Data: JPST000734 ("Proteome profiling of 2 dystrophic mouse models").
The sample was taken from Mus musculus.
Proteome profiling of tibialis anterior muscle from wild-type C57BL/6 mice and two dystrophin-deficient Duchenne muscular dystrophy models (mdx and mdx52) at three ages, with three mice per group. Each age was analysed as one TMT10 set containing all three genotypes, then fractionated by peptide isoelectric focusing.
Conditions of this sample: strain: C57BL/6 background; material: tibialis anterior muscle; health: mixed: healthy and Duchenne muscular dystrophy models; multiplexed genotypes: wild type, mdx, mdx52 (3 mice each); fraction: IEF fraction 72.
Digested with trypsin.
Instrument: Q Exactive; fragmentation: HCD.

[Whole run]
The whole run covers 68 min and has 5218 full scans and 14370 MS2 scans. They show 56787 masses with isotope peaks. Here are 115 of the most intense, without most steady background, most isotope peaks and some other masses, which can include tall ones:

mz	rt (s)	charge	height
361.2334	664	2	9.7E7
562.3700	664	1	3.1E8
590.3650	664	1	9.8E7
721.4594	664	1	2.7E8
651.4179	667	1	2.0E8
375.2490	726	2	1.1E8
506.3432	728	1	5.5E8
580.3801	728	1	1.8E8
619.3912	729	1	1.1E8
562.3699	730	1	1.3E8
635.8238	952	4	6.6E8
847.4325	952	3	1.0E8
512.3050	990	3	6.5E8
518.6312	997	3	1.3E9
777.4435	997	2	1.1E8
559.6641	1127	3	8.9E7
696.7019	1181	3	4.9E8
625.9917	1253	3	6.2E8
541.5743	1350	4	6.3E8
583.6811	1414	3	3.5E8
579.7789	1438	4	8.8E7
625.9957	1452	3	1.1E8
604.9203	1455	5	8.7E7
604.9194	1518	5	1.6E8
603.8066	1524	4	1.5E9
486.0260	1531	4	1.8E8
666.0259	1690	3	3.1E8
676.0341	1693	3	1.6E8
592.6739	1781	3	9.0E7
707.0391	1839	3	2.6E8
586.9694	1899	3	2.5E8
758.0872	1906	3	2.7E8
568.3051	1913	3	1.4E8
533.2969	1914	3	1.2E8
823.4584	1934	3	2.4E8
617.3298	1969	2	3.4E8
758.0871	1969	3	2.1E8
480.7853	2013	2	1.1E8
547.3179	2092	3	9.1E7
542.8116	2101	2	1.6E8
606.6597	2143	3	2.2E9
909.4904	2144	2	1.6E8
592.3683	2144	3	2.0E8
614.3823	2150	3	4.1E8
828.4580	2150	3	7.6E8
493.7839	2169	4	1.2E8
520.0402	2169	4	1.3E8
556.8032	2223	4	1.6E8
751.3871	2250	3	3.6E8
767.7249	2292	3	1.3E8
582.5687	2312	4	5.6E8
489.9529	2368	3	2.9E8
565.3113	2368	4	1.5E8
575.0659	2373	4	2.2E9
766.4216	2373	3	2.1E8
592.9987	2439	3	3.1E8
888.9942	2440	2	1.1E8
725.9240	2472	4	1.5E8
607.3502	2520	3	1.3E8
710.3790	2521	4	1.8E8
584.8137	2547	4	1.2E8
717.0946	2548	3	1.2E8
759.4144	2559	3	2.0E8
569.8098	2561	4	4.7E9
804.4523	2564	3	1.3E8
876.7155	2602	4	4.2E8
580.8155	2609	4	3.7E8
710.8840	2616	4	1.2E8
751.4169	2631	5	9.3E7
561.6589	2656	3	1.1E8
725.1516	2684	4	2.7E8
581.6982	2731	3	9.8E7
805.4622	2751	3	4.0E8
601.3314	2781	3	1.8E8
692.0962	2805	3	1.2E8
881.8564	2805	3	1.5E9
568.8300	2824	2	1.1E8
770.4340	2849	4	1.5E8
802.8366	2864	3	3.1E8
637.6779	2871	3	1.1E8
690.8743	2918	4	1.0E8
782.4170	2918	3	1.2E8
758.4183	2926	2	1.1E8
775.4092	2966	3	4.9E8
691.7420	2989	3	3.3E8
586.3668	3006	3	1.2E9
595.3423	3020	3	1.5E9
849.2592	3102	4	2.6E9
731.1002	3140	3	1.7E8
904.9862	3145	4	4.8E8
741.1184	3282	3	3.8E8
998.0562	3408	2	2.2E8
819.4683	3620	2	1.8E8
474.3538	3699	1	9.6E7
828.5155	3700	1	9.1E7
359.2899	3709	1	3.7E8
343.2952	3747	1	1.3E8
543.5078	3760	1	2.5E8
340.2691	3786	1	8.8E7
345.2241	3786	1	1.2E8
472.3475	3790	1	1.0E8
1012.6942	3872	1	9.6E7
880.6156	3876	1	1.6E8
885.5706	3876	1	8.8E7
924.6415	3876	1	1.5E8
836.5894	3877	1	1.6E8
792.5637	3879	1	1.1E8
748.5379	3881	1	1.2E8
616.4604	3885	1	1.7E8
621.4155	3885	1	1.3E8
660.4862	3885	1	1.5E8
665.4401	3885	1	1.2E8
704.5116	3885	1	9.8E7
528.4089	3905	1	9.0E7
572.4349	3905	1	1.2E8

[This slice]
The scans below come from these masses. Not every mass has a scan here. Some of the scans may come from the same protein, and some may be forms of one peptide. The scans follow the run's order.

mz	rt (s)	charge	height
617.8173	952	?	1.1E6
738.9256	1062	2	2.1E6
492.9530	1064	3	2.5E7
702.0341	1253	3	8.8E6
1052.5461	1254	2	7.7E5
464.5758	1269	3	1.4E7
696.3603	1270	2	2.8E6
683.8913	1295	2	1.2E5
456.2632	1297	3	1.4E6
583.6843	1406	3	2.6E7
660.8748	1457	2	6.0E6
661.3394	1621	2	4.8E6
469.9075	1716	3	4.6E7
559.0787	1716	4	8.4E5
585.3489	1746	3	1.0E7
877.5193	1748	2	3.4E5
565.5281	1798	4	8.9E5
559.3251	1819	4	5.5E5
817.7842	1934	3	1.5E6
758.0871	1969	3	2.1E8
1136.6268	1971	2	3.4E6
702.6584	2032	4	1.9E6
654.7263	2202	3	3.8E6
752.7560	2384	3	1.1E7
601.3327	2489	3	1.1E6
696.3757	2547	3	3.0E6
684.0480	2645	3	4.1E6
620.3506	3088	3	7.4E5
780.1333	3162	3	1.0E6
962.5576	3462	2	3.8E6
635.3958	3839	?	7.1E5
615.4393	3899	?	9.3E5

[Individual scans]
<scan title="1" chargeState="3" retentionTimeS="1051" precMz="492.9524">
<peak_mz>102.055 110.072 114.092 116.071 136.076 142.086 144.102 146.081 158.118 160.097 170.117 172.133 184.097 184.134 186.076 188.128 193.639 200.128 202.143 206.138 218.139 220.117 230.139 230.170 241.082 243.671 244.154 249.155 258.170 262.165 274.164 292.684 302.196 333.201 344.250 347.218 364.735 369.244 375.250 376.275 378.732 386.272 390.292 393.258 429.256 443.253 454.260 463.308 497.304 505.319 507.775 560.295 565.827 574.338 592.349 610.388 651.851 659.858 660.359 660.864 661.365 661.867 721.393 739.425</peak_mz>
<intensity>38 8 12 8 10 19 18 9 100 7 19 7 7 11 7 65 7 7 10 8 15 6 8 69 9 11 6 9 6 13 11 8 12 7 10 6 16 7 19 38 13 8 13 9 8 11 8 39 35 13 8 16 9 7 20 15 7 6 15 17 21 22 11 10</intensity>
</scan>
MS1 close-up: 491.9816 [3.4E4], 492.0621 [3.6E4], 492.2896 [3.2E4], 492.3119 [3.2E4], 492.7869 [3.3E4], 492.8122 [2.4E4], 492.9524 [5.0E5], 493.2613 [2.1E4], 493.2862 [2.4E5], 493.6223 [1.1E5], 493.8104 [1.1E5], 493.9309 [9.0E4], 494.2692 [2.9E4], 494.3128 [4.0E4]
Suggested sequence: [TMT6plex]-RQLEEESK[TMT6plex] (prob. 99%)
Protein: Myosin-4 (Myh4, Q5SX39) (or a close relative)
Ion assignments: 376.28 = y_1; 463.31 = y_2; 592.35 = y_3; 721.39 = y_4; 386.27 = b_1; 193.64 = b_1 2+; 378.73 = b_4 2+; 443.25 = b_5 2+; 507.78 = b_6 2+; 574.34 = y_3-H2O; 497.30 = b_2-NH3; 249.16 = b_2-NH3 2+; 610.39 = b_3-NH3; 739.43 = b_4-NH3; 102.06 = imm E; 230.17 = tag ion

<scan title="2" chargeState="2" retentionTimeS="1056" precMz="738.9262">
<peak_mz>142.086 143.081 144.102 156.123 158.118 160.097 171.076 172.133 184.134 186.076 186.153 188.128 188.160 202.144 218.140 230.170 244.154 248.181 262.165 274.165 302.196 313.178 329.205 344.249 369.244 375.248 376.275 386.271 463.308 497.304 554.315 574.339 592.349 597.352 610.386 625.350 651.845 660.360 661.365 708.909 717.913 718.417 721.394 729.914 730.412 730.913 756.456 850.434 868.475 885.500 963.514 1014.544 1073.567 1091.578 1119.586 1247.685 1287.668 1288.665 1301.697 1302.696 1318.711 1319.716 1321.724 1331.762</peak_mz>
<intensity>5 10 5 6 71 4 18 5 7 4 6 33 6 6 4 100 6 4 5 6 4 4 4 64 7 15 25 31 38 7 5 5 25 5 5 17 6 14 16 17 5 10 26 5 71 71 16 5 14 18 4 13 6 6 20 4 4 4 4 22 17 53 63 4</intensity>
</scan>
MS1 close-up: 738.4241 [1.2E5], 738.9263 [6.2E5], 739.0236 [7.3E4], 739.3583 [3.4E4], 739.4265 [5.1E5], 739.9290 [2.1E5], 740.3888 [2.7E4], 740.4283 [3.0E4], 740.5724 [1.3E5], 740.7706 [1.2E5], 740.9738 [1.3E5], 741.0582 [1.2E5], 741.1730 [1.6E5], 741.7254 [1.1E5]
The same neutral mass as scan 1, in a different charge state and at about the same time. Shared peaks include that scan's b_1, y_1, y_2, y_3 and y_4.
Suggested sequence: [TMT6plex]-RQLEEESK[TMT6plex] (prob. 99%)
Protein: Myosin-4 (Myh4, Q5SX39) (or a close relative)
Ion assignments: 376.28 = y_1; 463.31 = y_2; 592.35 = y_3; 721.39 = y_4; 850.43 = y_5; 963.51 = y_6; 1091.58 = y_7; 386.27 = b_1; 756.46 = b_4; 885.50 = b_5; 1014.54 = b_6; 574.34 = y_3-H2O; 1073.57 = y_7-H2O; 497.30 = b_2-NH3; 610.39 = b_3-NH3; 868.48 = b_5-NH3; 729.91 = parent-H2O 2+; 730.41 = parent-NH3 2+; 230.17 = tag ion; 730.91 = parent-NH3 2+ 13C

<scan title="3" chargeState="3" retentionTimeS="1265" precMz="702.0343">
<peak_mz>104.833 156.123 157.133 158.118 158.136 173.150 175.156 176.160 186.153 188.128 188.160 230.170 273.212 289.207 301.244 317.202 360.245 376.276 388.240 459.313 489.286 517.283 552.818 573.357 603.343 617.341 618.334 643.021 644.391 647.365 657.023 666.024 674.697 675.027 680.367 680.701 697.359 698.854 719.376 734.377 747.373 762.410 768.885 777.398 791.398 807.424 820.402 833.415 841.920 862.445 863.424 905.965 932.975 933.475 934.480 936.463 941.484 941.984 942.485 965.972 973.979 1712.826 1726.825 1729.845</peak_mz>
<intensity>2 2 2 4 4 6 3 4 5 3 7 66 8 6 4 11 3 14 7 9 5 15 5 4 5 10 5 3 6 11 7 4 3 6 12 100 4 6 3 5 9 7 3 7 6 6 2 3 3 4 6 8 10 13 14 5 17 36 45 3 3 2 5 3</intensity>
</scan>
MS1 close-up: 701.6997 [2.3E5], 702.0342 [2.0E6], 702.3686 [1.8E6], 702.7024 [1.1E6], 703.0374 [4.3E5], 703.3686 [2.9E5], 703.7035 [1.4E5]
Suggested sequence: [TMT6plex]-SAETEK[TMT6plex]EM[Dioxidation]ANM[Oxidation]K[TMT6plex] (prob. 90%)
Protein: Myosin-4 (Myh4, Q5SX39) (or a close relative)
Ion assignments: 376.28 = y_1; 317.20 = b_1; 388.24 = b_2; 517.28 = b_3; 618.33 = b_4; 747.37 = b_5; 552.82 = b_6 2+; 617.34 = b_7 2+; 698.85 = b_8 2+; 734.38 = b_9 2+; 791.40 = b_10 2+; 459.31 = y_2-CH4SO; 573.36 = y_3-CH4SO; 644.39 = y_4-CH4SO; 807.42 = y_5-CH4SO; 936.46 = y_6-CH4SO; 289.21 = a_1; 360.25 = a_2; 489.29 = a_3; 719.38 = a_5; 680.70 = parent-CH4SO 3+; 230.17 = tag ion

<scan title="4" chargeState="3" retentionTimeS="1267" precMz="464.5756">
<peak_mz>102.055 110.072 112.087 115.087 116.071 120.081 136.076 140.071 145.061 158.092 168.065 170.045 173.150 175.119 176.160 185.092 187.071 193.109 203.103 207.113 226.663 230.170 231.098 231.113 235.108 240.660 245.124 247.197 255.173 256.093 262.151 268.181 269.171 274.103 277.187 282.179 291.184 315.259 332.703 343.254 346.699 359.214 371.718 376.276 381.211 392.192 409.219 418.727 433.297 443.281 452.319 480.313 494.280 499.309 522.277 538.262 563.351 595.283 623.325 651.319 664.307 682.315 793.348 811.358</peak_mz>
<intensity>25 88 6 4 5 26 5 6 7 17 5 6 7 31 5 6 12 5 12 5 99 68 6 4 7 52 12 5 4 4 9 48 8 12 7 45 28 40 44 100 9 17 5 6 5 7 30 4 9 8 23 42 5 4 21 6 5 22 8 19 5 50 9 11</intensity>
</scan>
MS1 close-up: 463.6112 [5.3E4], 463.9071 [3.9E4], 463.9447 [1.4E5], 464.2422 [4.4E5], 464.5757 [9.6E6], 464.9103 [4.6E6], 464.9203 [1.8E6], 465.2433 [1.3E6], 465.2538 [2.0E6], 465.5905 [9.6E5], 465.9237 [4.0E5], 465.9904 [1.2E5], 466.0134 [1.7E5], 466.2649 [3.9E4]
Suggested sequence: [TMT6plex]-LHTESGEFSR (prob. 99%)
Protein: Myosin-4 (Myh4, Q5SX39)
Ion assignments: 175.12 = y_1; 262.15 = y_2; 409.22 = y_3; 538.26 = y_4; 595.28 = y_5; 682.32 = y_6; 811.36 = y_7; 343.25 = b_1; 480.31 = b_2; 240.66 = b_2 2+; 291.18 = b_3 2+; 158.09 = y_1-NH3; 245.12 = y_2-NH3; 392.19 = y_3-NH3; 664.31 = y_6-H2O; 793.35 = y_7-H2O; 563.35 = b_3-H2O; 282.18 = b_3-H2O 2+; 346.70 = b_4-H2O 2+; 418.73 = b_6-H2O 2+; 315.26 = a_1; 452.32 = a_2; 145.06 = int SG; 187.07 = int GE; 203.10 = int TE-CO; 207.11 = int FS-CO; 231.10 = int TE; 235.11 = int FS; 256.09 = int ESG-H2O; 274.10 = int ESG; 102.06 = imm E; 110.07 = imm H; 112.09 = imm R-NH3; 120.08 = imm F; 230.17 = tag ion

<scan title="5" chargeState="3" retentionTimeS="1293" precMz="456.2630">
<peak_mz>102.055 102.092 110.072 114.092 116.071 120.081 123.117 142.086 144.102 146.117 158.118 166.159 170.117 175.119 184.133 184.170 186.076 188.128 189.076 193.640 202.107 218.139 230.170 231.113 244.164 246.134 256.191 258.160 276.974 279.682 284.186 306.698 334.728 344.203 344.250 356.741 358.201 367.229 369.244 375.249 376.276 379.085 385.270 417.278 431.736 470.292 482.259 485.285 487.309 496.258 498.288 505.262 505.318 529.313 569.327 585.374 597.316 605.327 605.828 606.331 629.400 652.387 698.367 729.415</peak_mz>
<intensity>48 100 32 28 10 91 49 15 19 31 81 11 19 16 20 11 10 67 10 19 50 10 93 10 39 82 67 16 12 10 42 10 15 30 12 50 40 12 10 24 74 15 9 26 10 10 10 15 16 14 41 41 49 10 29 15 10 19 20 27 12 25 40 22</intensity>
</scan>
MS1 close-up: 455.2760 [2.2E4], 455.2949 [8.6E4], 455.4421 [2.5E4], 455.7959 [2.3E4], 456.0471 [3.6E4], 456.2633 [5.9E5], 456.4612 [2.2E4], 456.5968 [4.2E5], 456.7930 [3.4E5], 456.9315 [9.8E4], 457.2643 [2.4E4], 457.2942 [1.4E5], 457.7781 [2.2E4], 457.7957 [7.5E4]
Suggested sequence: [TMT6plex]-REAEFQ[Deamidated]K[TMT6plex] (prob. 99%)
Protein: Myosin-4 (Myh4, Q5SX39) (or a close relative)
Ion assignments: 376.28 = y_1; 505.32 = y_2; 652.39 = y_3; 193.64 = b_1 2+; 258.16 = b_2 2+; 358.20 = b_4 2+; 431.74 = b_5 2+; 496.26 = b_6 2+; 487.31 = y_2-H2O; 498.29 = b_2-NH3; 569.33 = b_3-NH3; 698.37 = b_4-NH3; 102.06 = imm E; 120.08 = imm F; 230.17 = tag ion

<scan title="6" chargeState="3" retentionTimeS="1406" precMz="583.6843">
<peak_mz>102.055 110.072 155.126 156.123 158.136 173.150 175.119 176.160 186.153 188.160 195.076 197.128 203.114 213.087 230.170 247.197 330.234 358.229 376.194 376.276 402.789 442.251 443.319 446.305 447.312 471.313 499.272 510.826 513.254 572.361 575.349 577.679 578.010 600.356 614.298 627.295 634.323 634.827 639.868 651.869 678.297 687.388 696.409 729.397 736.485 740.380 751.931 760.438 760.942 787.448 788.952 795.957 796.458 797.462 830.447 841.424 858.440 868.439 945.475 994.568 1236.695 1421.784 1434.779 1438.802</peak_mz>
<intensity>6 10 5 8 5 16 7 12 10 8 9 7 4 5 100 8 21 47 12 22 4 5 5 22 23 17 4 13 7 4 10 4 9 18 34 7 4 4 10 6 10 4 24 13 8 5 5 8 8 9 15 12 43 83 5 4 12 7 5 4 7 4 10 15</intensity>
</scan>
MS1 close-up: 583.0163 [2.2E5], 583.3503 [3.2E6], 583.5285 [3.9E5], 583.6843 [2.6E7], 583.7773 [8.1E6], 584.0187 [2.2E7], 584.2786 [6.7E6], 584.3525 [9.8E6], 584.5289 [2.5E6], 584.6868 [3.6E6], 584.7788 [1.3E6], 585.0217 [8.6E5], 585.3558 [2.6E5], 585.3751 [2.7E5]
Suggested sequence: [TMT6plex]-QLEEESK[TMT6plex]AK[TMT6plex] (prob. 99%)
Protein: Myosin-4 (Myh4, Q5SX39) (or a close relative)
Ion assignments: 376.28 = y_1; 447.31 = y_2; 402.79 = y_3 2+; 446.31 = y_4 2+; 510.83 = y_5 2+; 575.35 = y_6 2+; 639.87 = y_7 2+; 696.41 = y_8 2+; 358.23 = b_1; 471.31 = b_2; 600.36 = b_3; 729.40 = b_4; 858.44 = b_5; 945.48 = b_6; 651.87 = b_7 2+; 687.39 = b_8 2+; 330.23 = a_1; 443.32 = a_2; 572.36 = a_3; 830.45 = a_5; 577.68 = parent-H2O 3+; 578.01 = parent-NH3 3+; 102.06 = imm E; 230.17 = tag ion

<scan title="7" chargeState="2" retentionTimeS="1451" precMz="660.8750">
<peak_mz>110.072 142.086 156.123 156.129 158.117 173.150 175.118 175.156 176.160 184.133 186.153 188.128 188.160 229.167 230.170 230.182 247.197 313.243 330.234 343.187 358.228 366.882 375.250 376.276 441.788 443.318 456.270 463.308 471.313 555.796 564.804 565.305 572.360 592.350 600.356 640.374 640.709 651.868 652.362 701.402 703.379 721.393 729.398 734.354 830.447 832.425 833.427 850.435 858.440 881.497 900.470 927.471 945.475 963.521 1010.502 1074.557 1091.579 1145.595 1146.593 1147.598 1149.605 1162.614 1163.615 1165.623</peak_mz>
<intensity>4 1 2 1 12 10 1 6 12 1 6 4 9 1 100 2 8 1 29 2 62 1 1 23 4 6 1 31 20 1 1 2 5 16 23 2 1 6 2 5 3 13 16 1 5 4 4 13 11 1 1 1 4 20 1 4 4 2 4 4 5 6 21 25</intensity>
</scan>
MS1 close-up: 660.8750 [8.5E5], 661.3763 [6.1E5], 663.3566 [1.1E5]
Against scan 1, this peptide measures about 156.10 Da lighter. The peaks in common include that scan's y_1, y_2, y_3 and y_4.
Suggested sequence: [TMT6plex]-QLEEESK[TMT6plex] (prob. 99%)
Protein: Myosin-4 (Myh4, Q5SX39) (or a close relative)
Ion assignments: 376.28 = y_1; 463.31 = y_2; 592.35 = y_3; 721.39 = y_4; 850.44 = y_5; 963.52 = y_6; 358.23 = b_1; 471.31 = b_2; 600.36 = b_3; 729.40 = b_4; 858.44 = b_5; 945.48 = b_6; 703.38 = y_4-H2O; 832.43 = y_5-H2O; 927.47 = b_6-H2O; 330.23 = a_1; 443.32 = a_2; 572.36 = a_3; 701.40 = a_4; 830.45 = a_5; 651.87 = parent-H2O 2+; 652.36 = parent-NH3 2+; 230.17 = tag ion; 833.43 = y_5-H2O 13C

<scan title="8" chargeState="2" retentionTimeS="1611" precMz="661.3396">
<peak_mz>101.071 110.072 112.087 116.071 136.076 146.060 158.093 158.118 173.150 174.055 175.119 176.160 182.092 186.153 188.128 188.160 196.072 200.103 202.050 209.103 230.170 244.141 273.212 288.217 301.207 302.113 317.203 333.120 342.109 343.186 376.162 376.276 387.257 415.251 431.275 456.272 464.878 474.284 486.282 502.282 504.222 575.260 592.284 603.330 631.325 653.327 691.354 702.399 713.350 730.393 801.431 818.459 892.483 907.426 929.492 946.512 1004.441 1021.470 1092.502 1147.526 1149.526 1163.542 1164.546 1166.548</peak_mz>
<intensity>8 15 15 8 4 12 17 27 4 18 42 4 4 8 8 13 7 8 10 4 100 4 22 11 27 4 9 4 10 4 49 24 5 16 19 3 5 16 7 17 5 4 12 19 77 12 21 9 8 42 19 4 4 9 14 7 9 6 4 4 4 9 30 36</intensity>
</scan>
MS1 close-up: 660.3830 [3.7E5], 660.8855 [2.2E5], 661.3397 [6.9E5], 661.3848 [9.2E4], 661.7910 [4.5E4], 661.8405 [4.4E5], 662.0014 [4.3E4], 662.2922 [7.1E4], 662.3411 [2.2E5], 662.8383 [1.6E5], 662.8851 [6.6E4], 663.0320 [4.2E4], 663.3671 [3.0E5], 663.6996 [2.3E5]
Suggested sequence: [TMT6plex]-ANSEVAQW[Dioxidation]R (prob. 90%)
Protein: Myosin-4 (Myh4, Q5SX39) (or a close relative)
Ion assignments: 175.12 = y_1; 592.28 = y_4; 691.35 = y_5; 907.43 = y_7; 1021.47 = y_8; 301.21 = b_1; 415.25 = b_2; 502.28 = b_3; 631.33 = b_4; 730.39 = b_5; 801.43 = b_6; 929.49 = b_7; 158.09 = y_1-NH3; 376.16 = y_2-NH3; 504.22 = y_3-NH3; 575.26 = y_4-NH3; 1004.44 = y_8-NH3; 273.21 = a_1; 387.26 = a_2; 474.28 = a_3; 603.33 = a_4; 702.40 = a_5; 200.10 = int AQ; 101.07 = imm Q; 112.09 = imm R-NH3; 230.17 = tag ion

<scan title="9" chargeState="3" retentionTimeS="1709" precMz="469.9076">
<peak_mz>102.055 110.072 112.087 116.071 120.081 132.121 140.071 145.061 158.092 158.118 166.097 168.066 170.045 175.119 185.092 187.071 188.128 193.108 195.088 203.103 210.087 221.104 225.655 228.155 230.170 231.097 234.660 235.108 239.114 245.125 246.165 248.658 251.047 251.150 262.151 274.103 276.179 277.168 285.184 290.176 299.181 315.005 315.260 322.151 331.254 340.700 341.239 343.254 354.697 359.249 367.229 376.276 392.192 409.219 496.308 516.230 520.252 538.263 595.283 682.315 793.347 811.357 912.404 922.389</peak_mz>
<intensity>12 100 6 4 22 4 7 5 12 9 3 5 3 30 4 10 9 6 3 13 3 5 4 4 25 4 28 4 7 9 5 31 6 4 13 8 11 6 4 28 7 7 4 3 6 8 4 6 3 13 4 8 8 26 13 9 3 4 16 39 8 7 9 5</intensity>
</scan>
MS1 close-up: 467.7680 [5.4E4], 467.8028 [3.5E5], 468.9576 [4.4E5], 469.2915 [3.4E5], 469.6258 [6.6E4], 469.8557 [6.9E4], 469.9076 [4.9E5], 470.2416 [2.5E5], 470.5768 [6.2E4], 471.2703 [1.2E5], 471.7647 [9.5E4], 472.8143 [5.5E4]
Relative to scan 4, this peptide measures about 16.00 Da heavier. Recurring here: scan 4's b_1, y_1, y_2, y_3, y_4, y_5, y_6 and y_7. Shifted by that mass, divided by the ion's charge: scan 4's b_2 to 496.31, b_2 2+ to 248.66, b_3 2+ to 299.18.
Suggested sequence: [TMT6plex]-LH[Oxidation]TESGEFSR (prob. 70%) / none of these (prob. 30%)
Protein: Myosin-4 (Myh4, Q5SX39), if the peptide is right
Ion assignments: 175.12 = y_1; 262.15 = y_2; 409.22 = y_3; 538.26 = y_4; 595.28 = y_5; 682.32 = y_6; 811.36 = y_7; 912.40 = y_8; 343.25 = b_1; 496.31 = b_2; 248.66 = b_2 2+; 299.18 = b_3 2+; 158.09 = y_1-NH3; 245.13 = y_2-NH3; 392.19 = y_3-NH3; 520.25 = y_4-H2O; 793.35 = y_7-H2O; 290.18 = b_3-H2O 2+; 354.70 = b_4-H2O 2+; 315.26 = a_1; 145.06 = int SG; 187.07 = int GE; 203.10 = int TE-CO; 231.10 = int TE; 235.11 = int FS; 274.10 = int ESG; 102.06 = imm E; 110.07 = imm H; 112.09 = imm R-NH3; 120.08 = imm F; 230.17 = tag ion

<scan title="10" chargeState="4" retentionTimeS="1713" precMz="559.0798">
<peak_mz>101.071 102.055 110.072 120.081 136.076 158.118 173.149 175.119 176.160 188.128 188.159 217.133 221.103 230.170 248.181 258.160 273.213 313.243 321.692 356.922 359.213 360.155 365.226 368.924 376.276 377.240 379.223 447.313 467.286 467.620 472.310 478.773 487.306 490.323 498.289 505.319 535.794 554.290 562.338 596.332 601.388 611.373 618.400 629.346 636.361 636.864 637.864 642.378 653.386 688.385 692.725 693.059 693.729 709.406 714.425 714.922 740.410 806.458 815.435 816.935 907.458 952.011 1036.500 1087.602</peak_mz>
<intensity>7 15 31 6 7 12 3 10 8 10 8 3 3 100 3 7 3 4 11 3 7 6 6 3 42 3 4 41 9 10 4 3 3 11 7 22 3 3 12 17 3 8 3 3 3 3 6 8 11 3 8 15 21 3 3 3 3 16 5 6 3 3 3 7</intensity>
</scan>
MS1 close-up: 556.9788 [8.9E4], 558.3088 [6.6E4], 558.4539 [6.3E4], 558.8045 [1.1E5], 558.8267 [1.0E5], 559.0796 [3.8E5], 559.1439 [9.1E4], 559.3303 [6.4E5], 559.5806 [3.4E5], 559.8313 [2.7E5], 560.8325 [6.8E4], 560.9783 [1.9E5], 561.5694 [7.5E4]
Suggested sequence: [TMT6plex]-ERIEAQNK[TMT6plex]PFDAK[TMT6plex] (prob. 99%)
Protein: Myosin-4 (Myh4, Q5SX39) (or a close relative)
Ion assignments: 376.28 = y_1; 447.31 = y_2; 562.34 = y_3; 709.41 = y_4; 806.46 = y_5; 359.21 = b_1; 258.16 = b_2 2+; 379.22 = b_4 2+; 478.77 = b_6 2+; 535.79 = b_7 2+; 714.43 = b_8 2+; 596.33 = b_11 3+; 498.29 = b_2-NH3; 611.37 = b_3-NH3; 740.41 = b_4-NH3; 360.16 = int PFD; 101.07 = imm Q; 102.06 = imm E; 120.08 = imm F; 230.17 = tag ion; 714.92 = b_8 2+ 13C

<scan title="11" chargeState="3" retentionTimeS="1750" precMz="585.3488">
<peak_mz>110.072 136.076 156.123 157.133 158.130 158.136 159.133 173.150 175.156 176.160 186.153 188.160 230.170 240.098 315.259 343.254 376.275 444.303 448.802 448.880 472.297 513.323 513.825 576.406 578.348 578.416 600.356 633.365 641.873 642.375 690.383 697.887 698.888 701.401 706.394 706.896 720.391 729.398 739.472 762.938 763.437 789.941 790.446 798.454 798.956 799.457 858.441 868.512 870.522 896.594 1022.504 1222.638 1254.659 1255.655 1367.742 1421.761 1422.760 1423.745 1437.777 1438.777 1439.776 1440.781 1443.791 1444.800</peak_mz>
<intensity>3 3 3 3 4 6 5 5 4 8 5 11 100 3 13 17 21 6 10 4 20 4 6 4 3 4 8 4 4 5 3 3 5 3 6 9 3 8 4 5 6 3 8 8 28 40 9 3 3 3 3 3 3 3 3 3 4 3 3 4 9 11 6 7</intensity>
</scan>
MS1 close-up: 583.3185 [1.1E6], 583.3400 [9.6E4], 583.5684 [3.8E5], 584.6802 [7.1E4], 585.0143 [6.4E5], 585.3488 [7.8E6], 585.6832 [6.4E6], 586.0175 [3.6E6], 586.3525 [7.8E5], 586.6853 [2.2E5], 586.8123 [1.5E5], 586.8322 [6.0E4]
Suggested sequence: [TMT6plex]-LEQEEYK[TMT6plex]K[TMT6plex] (prob. 99%)
Protein: Myosin-4 (Myh4, Q5SX39) (or a close relative)
Ion assignments: 376.28 = y_1; 896.59 = y_3; 448.80 = y_3 2+; 513.32 = y_4 2+; 641.87 = y_6 2+; 706.39 = y_7 2+; 343.25 = b_1; 472.30 = b_2; 600.36 = b_3; 729.40 = b_4; 858.44 = b_5; 633.37 = y_6-NH3 2+; 697.89 = y_7-NH3 2+; 315.26 = a_1; 444.30 = a_2; 701.40 = a_4; 136.08 = imm Y; 230.17 = tag ion; 642.38 = y_6 2+ 13C; 706.90 = y_7 2+ 13C

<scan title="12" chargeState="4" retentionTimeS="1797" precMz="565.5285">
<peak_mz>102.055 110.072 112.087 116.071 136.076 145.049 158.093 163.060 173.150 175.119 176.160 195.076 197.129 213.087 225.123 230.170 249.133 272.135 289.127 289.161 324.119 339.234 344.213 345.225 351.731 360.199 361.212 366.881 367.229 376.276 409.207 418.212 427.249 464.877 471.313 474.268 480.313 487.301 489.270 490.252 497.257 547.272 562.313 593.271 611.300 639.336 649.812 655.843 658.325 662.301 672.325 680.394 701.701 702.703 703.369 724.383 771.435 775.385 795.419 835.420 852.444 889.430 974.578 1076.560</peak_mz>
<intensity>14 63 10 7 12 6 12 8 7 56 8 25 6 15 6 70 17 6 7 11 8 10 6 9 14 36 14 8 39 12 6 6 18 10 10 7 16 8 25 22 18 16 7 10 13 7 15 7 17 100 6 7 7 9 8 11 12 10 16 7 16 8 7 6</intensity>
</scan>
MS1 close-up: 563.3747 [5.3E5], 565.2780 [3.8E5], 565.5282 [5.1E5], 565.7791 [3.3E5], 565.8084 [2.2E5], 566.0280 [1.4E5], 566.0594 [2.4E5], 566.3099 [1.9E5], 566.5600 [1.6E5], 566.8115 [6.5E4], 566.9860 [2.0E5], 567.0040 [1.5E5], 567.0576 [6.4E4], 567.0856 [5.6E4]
Suggested sequence: [TMT6plex]-MEGDLNEM[Oxidation]EIQLNHANR (prob. 90%)
Protein: Myosin-4 (Myh4, Q5SX39) (or a close relative)
Ion assignments: 175.12 = y_1; 289.16 = y_2; 360.20 = y_3; 497.26 = y_4; 249.13 = y_4 2+; 611.30 = y_5; 724.38 = y_6; 852.44 = y_7; 361.21 = b_1; 490.25 = b_2; 547.27 = b_3; 662.30 = b_4; 775.39 = b_5; 889.43 = b_6; 158.09 = y_1-NH3; 272.14 = y_2-NH3; 835.42 = y_7-NH3; 418.21 = y_7-NH3 2+; 1076.56 = y_9-H2O; 102.06 = imm E; 110.07 = imm H; 112.09 = imm R-NH3; 230.17 = tag ion

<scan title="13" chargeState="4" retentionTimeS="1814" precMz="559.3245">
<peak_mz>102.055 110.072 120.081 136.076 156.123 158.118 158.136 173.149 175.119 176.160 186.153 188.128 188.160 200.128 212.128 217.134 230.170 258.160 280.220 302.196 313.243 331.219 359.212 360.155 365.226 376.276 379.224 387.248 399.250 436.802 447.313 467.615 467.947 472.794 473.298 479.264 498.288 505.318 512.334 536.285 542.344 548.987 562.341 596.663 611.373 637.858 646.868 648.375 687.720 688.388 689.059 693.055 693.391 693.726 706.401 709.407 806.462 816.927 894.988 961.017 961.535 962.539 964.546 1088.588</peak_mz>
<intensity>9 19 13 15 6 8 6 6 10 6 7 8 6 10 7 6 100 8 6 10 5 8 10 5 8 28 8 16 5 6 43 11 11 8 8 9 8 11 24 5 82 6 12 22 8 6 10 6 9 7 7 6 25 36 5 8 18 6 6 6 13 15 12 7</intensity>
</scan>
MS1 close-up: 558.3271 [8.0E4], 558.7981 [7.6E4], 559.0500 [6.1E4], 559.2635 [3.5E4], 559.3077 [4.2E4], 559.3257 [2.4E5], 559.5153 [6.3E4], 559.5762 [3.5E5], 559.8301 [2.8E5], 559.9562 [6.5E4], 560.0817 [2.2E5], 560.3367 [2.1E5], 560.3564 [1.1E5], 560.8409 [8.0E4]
Against scan 10, the neutral mass is about 0.98 Da heavier. Shared peaks include scan 10's b_1, b_2 2+, b_4 2+, y_1, y_2, y_3, y_4 and y_5. Moved by the same mass, divided by the ion's charge: that scan's b_6 2+ to 479.26, b_7 2+ to 536.29, b_11 3+ to 596.66.
Suggested sequence: [TMT6plex]-ERIEAQ[Deamidated]NK[TMT6plex]PFDAK[TMT6plex] (prob. 65%) / [TMT6plex]-ERIEAQN[Deamidated]K[TMT6plex]PFDAK[TMT6plex] (prob. 30%)
Protein: Myosin-4 (Myh4, Q5SX39) (or a close relative)
Ion assignments (top candidate): 376.28 = y_1; 447.31 = y_2; 562.34 = y_3; 709.41 = y_4; 806.46 = y_5; 359.21 = b_1; 258.16 = b_2 2+; 379.22 = b_4 2+; 479.26 = b_6 2+; 536.29 = b_7 2+; 596.66 = b_11 3+; 498.29 = b_2-NH3; 611.37 = b_3-NH3; 706.40 = b_8-NH3 2+; 331.22 = a_1; 360.16 = int PFD; 102.06 = imm E; 120.08 = imm F; 230.17 = tag ion

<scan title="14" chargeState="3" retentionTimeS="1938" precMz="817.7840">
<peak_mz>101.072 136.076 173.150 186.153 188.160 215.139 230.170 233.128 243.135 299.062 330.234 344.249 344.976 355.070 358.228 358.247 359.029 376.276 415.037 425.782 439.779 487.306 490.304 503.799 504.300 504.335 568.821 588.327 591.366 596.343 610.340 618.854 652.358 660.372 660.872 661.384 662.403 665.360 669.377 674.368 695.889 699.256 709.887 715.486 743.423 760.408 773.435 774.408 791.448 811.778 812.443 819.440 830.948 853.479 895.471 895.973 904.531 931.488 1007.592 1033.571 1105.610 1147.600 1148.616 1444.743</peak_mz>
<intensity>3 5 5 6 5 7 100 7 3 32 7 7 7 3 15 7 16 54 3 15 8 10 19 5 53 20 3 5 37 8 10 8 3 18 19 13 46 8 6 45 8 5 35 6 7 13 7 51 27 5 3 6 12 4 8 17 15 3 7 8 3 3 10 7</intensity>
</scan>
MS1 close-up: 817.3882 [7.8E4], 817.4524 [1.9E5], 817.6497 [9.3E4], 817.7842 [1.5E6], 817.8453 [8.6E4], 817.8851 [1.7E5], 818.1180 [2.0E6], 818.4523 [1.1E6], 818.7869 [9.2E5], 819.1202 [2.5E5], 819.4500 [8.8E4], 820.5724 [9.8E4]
Suggested sequence: [TMT6plex]-QK[TMT6plex]YEET[Dehydrated]QAELEASQK[TMT6plex] (prob. 85%) / [TMT6plex]-QK[TMT6plex]YEE[Dehydrated]TQAELEASQK[TMT6plex] (prob. 5%)
Protein: Myosin-4 (Myh4, Q5SX39)
Ion assignments (top candidate): 376.28 = y_1; 504.34 = y_2; 591.37 = y_3; 662.40 = y_4; 791.45 = y_5; 904.53 = y_6; 1033.57 = y_7; 1444.74 = y_11; 358.23 = b_1; 715.49 = b_2; 358.25 = b_2 2+; 439.78 = b_3 2+; 1007.59 = b_4; 504.30 = b_4 2+; 568.82 = b_5 2+; 610.34 = b_6 2+; 674.37 = b_7 2+; 709.89 = b_8 2+; 774.41 = b_9 2+; 830.95 = b_10 2+; 895.47 = b_11 2+; 487.31 = y_2-NH3; 773.44 = y_5-H2O; 665.36 = b_7-H2O 2+; 330.23 = a_1; 811.78 = parent-H2O 3+; 215.14 = int EL-CO; 243.14 = int EL; 101.07 = imm Q; 136.08 = imm Y; 230.17 = tag ion; 895.97 = b_11 2+ 13C

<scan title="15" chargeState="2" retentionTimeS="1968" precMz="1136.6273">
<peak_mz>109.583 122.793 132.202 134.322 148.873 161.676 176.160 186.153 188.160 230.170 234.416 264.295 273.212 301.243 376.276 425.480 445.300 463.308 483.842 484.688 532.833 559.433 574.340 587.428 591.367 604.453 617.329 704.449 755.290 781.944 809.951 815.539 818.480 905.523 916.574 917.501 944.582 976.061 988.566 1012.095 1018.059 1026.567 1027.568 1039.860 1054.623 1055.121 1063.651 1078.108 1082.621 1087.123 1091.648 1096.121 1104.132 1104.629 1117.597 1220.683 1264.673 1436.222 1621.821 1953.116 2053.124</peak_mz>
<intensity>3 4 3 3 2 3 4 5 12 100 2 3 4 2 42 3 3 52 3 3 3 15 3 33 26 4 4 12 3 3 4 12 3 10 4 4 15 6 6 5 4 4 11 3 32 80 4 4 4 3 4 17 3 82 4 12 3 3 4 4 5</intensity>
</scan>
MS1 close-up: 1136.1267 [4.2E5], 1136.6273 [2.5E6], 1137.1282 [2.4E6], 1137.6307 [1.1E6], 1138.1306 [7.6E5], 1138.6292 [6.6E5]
Suggested sequence: [TMT6plex]-K[TMT6plex]K[Succinyl]EFEM[Oxidation]SNLQSK[TMT6plex] (prob. 90%)
Protein: Myosin-4 (Myh4, Q5SX39) (or a close relative)
Ion assignments: 376.28 = y_1; 463.31 = y_2; 591.37 = y_3; 704.45 = y_4; 905.52 = y_6; 587.43 = b_1; 815.54 = b_2; 944.58 = b_3; 1091.65 = b_4; 1220.68 = b_5; 445.30 = y_2-H2O; 574.34 = y_3-NH3; 988.57 = y_7-CH4SO; 1117.60 = y_8-CH4SO; 1264.67 = y_9-CH4SO; 1621.82 = y_11-CH4SO; 559.43 = a_1; 1063.65 = a_4; 1104.63 = parent-CH4SO 2+; 230.17 = tag ion

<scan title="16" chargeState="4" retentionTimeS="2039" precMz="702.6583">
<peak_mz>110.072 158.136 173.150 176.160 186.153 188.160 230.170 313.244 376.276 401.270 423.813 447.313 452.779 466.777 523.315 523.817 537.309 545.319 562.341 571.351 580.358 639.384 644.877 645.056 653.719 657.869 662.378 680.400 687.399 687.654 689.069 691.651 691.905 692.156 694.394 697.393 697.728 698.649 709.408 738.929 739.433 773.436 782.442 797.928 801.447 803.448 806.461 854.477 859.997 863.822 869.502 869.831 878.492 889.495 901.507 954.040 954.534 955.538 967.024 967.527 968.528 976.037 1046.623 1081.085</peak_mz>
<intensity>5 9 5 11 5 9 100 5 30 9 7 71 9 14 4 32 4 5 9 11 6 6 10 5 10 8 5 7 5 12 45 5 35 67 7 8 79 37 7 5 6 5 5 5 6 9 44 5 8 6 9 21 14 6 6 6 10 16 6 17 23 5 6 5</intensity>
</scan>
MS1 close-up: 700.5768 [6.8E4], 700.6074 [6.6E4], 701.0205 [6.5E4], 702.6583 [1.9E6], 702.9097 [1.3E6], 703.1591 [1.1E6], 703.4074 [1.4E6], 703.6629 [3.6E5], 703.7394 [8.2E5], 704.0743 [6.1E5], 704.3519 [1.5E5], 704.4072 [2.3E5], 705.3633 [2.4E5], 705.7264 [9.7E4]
Suggested sequence: [TMT6plex]-SEK[TMT6plex]ERIEAQNK[TMT6plex]PFDAK[TMT6plex] via the M+1 peak (prob. 40%) / [TMT6plex]-SEK[TMT6plex]ERIEAQ[Deamidated]NK[TMT6plex]PFDAK[TMT6plex] (prob. 35%) / [TMT6plex]-SEK[TMT6plex]ERIEAQN[Deamidated]K[TMT6plex]PFDAK[TMT6plex] (prob. 15%)
Protein: Myosin-4 (Myh4, Q5SX39) (or a close relative)
Ion assignments (top candidate): 376.28 = y_1; 447.31 = y_2; 562.34 = y_3; 709.41 = y_4; 806.46 = y_5; 639.38 = y_7 2+; 738.93 = y_9 2+; 803.45 = y_10 2+; 860.00 = y_11 2+; 466.78 = b_4 2+; 545.32 = y_3-NH3; 230.17 = tag ion; 739.43 = y_9 2+ 13C

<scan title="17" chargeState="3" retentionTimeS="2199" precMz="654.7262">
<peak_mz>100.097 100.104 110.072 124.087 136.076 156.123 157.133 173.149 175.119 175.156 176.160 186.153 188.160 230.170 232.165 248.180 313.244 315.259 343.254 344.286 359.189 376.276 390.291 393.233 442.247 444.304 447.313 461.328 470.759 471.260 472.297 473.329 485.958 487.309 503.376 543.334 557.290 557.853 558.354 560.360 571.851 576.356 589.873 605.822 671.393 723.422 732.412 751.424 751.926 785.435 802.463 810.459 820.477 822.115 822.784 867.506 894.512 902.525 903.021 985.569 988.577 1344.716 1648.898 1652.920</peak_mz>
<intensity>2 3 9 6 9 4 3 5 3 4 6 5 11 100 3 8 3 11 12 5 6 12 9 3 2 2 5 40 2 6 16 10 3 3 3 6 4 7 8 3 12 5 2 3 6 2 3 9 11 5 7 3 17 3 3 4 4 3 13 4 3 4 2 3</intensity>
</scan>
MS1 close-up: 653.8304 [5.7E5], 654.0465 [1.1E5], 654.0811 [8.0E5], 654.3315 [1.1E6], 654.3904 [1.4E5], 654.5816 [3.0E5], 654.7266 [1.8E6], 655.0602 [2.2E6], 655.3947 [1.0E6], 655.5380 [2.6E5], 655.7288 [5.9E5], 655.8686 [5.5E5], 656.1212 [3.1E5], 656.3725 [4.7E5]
Suggested sequence: no confident match

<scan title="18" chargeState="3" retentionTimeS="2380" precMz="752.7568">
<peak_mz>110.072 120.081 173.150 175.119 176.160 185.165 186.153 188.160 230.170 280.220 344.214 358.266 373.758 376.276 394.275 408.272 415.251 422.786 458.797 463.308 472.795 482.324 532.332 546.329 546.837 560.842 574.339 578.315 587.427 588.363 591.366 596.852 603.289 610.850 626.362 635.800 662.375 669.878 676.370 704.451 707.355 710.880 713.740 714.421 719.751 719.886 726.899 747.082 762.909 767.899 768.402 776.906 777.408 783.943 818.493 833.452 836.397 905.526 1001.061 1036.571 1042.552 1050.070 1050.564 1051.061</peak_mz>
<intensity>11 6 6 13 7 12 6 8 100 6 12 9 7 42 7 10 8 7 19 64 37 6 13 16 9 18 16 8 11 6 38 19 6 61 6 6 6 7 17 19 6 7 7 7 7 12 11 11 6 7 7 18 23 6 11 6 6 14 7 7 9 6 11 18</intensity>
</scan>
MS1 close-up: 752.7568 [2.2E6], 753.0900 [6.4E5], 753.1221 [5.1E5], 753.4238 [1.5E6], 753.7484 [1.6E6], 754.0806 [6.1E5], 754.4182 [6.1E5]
Compared with scan 15, the neutral mass is about 15.99 Da lighter. Recurring here: scan 15's b_1, y_1, y_2, y_3, y_4 and y_6.
Suggested sequence: [TMT6plex]-K[TMT6plex]K[Succinyl]EFEMSNLQSK[TMT6plex] (prob. 90%)
Protein: Myosin-4 (Myh4, Q5SX39) (or a close relative)
Ion assignments: 376.28 = y_1; 463.31 = y_2; 591.37 = y_3; 704.45 = y_4; 818.49 = y_5; 905.53 = y_6; 1036.57 = y_7; 587.43 = b_1; 408.27 = b_2 2+; 472.80 = b_3 2+; 546.33 = b_4 2+; 610.85 = b_5 2+; 676.37 = b_6 2+; 719.89 = b_7 2+; 776.91 = b_8 2+; 833.45 = b_9 2+; 358.27 = y_1-H2O; 574.34 = y_3-NH3; 344.21 = y_4-NH3 2+; 710.88 = b_7-H2O 2+; 767.90 = b_8-H2O 2+; 768.40 = b_8-NH3 2+; 747.08 = parent-NH3 3+; 120.08 = imm F; 230.17 = tag ion; 777.41 = b_8 2+ 13C

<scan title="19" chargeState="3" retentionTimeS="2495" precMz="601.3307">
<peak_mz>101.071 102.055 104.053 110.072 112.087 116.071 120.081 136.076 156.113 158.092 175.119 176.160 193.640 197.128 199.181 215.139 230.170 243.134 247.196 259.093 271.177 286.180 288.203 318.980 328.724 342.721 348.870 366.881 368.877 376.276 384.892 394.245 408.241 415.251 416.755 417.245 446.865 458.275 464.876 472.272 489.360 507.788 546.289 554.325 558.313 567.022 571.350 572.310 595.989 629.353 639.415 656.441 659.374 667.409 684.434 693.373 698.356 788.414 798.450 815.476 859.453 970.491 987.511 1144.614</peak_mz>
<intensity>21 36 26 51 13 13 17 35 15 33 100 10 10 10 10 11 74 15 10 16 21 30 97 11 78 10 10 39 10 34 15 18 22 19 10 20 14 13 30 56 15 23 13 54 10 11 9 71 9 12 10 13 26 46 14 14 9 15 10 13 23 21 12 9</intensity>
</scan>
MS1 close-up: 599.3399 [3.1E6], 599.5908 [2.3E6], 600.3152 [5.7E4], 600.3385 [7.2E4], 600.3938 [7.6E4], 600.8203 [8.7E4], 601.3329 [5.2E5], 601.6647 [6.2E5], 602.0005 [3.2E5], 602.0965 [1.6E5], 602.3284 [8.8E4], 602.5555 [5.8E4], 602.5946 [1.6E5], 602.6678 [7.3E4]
Suggested sequence: [TMT6plex]-RANLMQAEIEELR (prob. 99%)
Protein: Myosin-4 (Myh4, Q5SX39)
Ion assignments: 175.12 = y_1; 288.20 = y_2; 417.25 = y_3; 546.29 = y_4; 659.37 = y_5; 788.41 = y_6; 859.45 = y_7; 987.51 = y_8; 193.64 = b_1 2+; 571.35 = b_3; 286.18 = b_3 2+; 684.43 = b_4; 342.72 = b_4 2+; 815.48 = b_5; 408.24 = b_5 2+; 472.27 = b_6 2+; 507.79 = b_7 2+; 572.31 = b_8 2+; 693.37 = b_10 2+; 158.09 = y_1-NH3; 271.18 = y_2-NH3; 970.49 = y_8-NH3; 554.33 = b_3-NH3; 667.41 = b_4-NH3; 798.45 = b_5-NH3; 656.44 = a_4; 215.14 = int EI-CO; 243.13 = int EI; 259.09 = int EE; 101.07 = imm Q; 102.06 = imm E; 104.05 = imm M; 112.09 = imm R-NH3; 230.17 = tag ion

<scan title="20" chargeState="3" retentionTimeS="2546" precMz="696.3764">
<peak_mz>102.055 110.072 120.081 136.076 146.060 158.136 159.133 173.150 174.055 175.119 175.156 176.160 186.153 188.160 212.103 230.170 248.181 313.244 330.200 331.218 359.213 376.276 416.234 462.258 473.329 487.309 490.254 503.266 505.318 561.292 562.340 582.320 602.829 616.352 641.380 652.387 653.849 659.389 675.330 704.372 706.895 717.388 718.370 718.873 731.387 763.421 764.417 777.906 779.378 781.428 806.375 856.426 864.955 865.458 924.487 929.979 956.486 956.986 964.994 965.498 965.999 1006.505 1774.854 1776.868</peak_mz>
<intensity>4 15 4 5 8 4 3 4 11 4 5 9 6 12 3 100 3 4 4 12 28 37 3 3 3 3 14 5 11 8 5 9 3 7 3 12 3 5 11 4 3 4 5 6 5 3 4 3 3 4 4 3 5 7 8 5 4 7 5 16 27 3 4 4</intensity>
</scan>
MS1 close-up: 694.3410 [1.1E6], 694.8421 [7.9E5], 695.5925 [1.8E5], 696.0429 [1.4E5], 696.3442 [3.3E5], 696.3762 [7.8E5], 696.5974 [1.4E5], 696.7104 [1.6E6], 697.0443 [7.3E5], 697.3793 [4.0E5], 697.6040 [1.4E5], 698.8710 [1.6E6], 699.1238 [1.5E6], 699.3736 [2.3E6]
Suggested sequence: unassigned

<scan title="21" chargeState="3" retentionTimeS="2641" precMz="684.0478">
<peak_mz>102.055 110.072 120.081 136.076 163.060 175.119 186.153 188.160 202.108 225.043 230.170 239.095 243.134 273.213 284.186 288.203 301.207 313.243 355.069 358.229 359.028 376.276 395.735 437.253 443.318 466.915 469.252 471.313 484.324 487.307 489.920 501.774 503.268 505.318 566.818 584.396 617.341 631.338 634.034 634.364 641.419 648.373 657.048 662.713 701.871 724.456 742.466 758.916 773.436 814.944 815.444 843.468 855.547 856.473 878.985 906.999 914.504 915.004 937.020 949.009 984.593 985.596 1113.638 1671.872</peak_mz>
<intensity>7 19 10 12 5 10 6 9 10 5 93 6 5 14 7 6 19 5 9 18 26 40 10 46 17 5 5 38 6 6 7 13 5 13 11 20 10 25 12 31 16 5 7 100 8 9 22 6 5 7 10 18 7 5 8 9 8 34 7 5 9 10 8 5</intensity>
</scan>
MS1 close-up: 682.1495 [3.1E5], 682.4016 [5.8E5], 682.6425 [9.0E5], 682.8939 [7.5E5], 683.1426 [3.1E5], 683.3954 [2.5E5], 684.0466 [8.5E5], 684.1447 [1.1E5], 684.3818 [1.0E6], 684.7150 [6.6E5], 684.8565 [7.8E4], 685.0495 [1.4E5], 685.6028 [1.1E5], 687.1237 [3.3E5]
Suggested sequence: none found

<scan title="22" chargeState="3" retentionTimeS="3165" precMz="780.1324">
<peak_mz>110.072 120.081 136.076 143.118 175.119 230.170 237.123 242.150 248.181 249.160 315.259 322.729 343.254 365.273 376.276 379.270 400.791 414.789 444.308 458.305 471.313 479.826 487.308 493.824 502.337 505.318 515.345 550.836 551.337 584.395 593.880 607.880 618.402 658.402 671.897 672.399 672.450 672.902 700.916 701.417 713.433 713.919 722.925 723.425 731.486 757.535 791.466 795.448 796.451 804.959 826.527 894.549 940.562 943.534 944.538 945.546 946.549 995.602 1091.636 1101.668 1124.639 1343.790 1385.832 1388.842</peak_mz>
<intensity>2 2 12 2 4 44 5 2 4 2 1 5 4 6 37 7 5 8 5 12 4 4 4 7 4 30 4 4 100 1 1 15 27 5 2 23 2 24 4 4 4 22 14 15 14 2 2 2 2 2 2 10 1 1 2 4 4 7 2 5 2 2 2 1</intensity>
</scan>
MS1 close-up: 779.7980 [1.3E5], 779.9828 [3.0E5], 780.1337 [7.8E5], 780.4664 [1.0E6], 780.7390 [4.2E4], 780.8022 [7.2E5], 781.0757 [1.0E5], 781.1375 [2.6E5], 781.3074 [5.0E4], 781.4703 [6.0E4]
Suggested sequence: [TMT6plex]-GK[TMT6plex]LASADIETYLLEK[TMT6plex] (prob. 99%)
Protein: Myosin-4 (Myh4, Q5SX39) (or a close relative)
Ion assignments: 376.28 = y_1; 505.32 = y_2; 618.40 = y_3; 731.49 = y_4; 894.55 = y_5; 995.60 = y_6; 1124.64 = y_7; 322.73 = b_2 2+; 757.54 = b_3; 379.27 = b_3 2+; 414.79 = b_4 2+; 458.31 = b_5 2+; 493.82 = b_6 2+; 1101.67 = b_7; 551.34 = b_7 2+; 607.88 = b_8 2+; 1343.79 = b_9; 672.40 = b_9 2+; 722.93 = b_10 2+; 487.31 = y_2-H2O; 713.92 = b_10-H2O 2+; 795.45 = b_11-H2O 2+; 136.08 = imm Y; 230.17 = tag ion; 672.90 = b_9 2+ 13C; 723.43 = b_10 2+ 13C

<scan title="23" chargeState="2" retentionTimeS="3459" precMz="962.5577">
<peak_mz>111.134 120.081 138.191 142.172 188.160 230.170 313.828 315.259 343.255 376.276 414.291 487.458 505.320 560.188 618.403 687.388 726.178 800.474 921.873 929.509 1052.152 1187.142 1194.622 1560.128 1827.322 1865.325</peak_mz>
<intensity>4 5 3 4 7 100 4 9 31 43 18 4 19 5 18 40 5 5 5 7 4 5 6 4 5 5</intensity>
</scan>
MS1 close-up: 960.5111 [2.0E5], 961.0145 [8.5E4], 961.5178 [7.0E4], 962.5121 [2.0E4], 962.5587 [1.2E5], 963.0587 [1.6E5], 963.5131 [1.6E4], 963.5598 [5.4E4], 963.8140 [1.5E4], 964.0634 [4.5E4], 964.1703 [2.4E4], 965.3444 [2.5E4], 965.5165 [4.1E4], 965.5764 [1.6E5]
Relative to scan 22, this peptide measures about 414.27 Da lighter. Recurring here: scan 22's y_1, y_2 and y_3. Moved by the same mass: scan 22's b_3 to 343.26 (b_1 here), b_7 to 687.39 (b_5 here), b_9 to 929.51 (b_7 here).
Suggested sequence: [TMT6plex]-LASADIETYLLEK[TMT6plex] (prob. 99%)
Protein: Myosin-4 (Myh4, Q5SX39) (or a close relative)
Ion assignments: 376.28 = y_1; 505.32 = y_2; 618.40 = y_3; 343.26 = b_1; 414.29 = b_2; 687.39 = b_5; 800.47 = b_6; 929.51 = b_7; 315.26 = a_1; 230.17 = tag ion

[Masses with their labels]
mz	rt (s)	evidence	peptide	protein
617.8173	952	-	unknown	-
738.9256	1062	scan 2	[TMT6plex]-RQLEEESK[TMT6plex]	Myh4 (or a close relative)
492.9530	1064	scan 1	[TMT6plex]-RQLEEESK[TMT6plex]	Myh4 (or a close relative)
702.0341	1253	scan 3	[TMT6plex]-SAETEK[TMT6plex]EM[Dioxidation]ANM[Oxidation]K[TMT6plex]	Myh4 (or a close relative)
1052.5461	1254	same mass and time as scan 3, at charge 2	[TMT6plex]-SAETEK[TMT6plex]EM[Dioxidation]ANM[Oxidation]K[TMT6plex]	Myh4 (or a close relative)
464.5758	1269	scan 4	[TMT6plex]-LHTESGEFSR	Myh4
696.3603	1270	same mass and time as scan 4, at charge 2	[TMT6plex]-LHTESGEFSR	Myh4
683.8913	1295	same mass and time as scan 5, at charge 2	[TMT6plex]-REAEFQ[Deamidated]K[TMT6plex]	Myh4 (or a close relative)
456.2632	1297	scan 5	[TMT6plex]-REAEFQ[Deamidated]K[TMT6plex]	Myh4 (or a close relative)
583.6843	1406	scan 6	[TMT6plex]-QLEEESK[TMT6plex]AK[TMT6plex]	Myh4 (or a close relative)
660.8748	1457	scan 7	[TMT6plex]-QLEEESK[TMT6plex]	Myh4 (or a close relative)
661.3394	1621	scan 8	[TMT6plex]-ANSEVAQW[Dioxidation]R	Myh4 (or a close relative)
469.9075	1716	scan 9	[TMT6plex]-LH[Oxidation]TESGEFSR (uncertain)	Myh4, if the peptide is right
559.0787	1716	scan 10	[TMT6plex]-ERIEAQNK[TMT6plex]PFDAK[TMT6plex]	Myh4 (or a close relative)
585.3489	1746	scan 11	[TMT6plex]-LEQEEYK[TMT6plex]K[TMT6plex]	Myh4 (or a close relative)
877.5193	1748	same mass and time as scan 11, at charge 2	[TMT6plex]-LEQEEYK[TMT6plex]K[TMT6plex]	Myh4 (or a close relative)
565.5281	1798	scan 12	[TMT6plex]-MEGDLNEM[Oxidation]EIQLNHANR	Myh4 (or a close relative)
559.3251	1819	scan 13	[TMT6plex]-ERIEAQ[Deamidated]NK[TMT6plex]PFDAK[TMT6plex] (site uncertain)	Myh4 (or a close relative)
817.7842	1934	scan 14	[TMT6plex]-QK[TMT6plex]YEET[Dehydrated]QAELEASQK[TMT6plex] (site uncertain)	Myh4
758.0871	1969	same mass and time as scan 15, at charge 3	[TMT6plex]-K[TMT6plex]K[Succinyl]EFEM[Oxidation]SNLQSK[TMT6plex]	Myh4 (or a close relative)
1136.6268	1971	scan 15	[TMT6plex]-K[TMT6plex]K[Succinyl]EFEM[Oxidation]SNLQSK[TMT6plex]	Myh4 (or a close relative)
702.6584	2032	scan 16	[TMT6plex]-SEK[TMT6plex]ERIEAQNK[TMT6plex]PFDAK[TMT6plex] via the M+1 peak (uncertain)	Myh4 (or a close relative)
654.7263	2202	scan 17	unknown	-
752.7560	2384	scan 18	[TMT6plex]-K[TMT6plex]K[Succinyl]EFEMSNLQSK[TMT6plex]	Myh4 (or a close relative)
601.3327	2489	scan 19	[TMT6plex]-RANLMQAEIEELR	Myh4
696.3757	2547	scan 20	unknown	-
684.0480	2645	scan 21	unknown	-
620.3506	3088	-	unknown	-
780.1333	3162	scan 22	[TMT6plex]-GK[TMT6plex]LASADIETYLLEK[TMT6plex]	Myh4 (or a close relative)
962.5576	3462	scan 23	[TMT6plex]-LASADIETYLLEK[TMT6plex]	Myh4 (or a close relative)
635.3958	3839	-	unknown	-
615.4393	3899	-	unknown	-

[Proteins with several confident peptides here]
- Scans 1, 2, 3, 4, 5, 6, 7, 8, 10, 11, 12, 13, 14, 15, 16, 18, 19, 22 and 23: 16 peptides of Myosin-4 (Myh4, Q5SX39). These scans cover residues 20-35, 259-273, 499-506, 846-857, 1086-1097, 1171-1177, 1284-1293, 1321-1330, 1368-1376, 1462-1476, 1622-1638 and 1681-1693 of its 1939 residues. 13 of the peptides could also come from a close relative. Scan 9 may belong here too.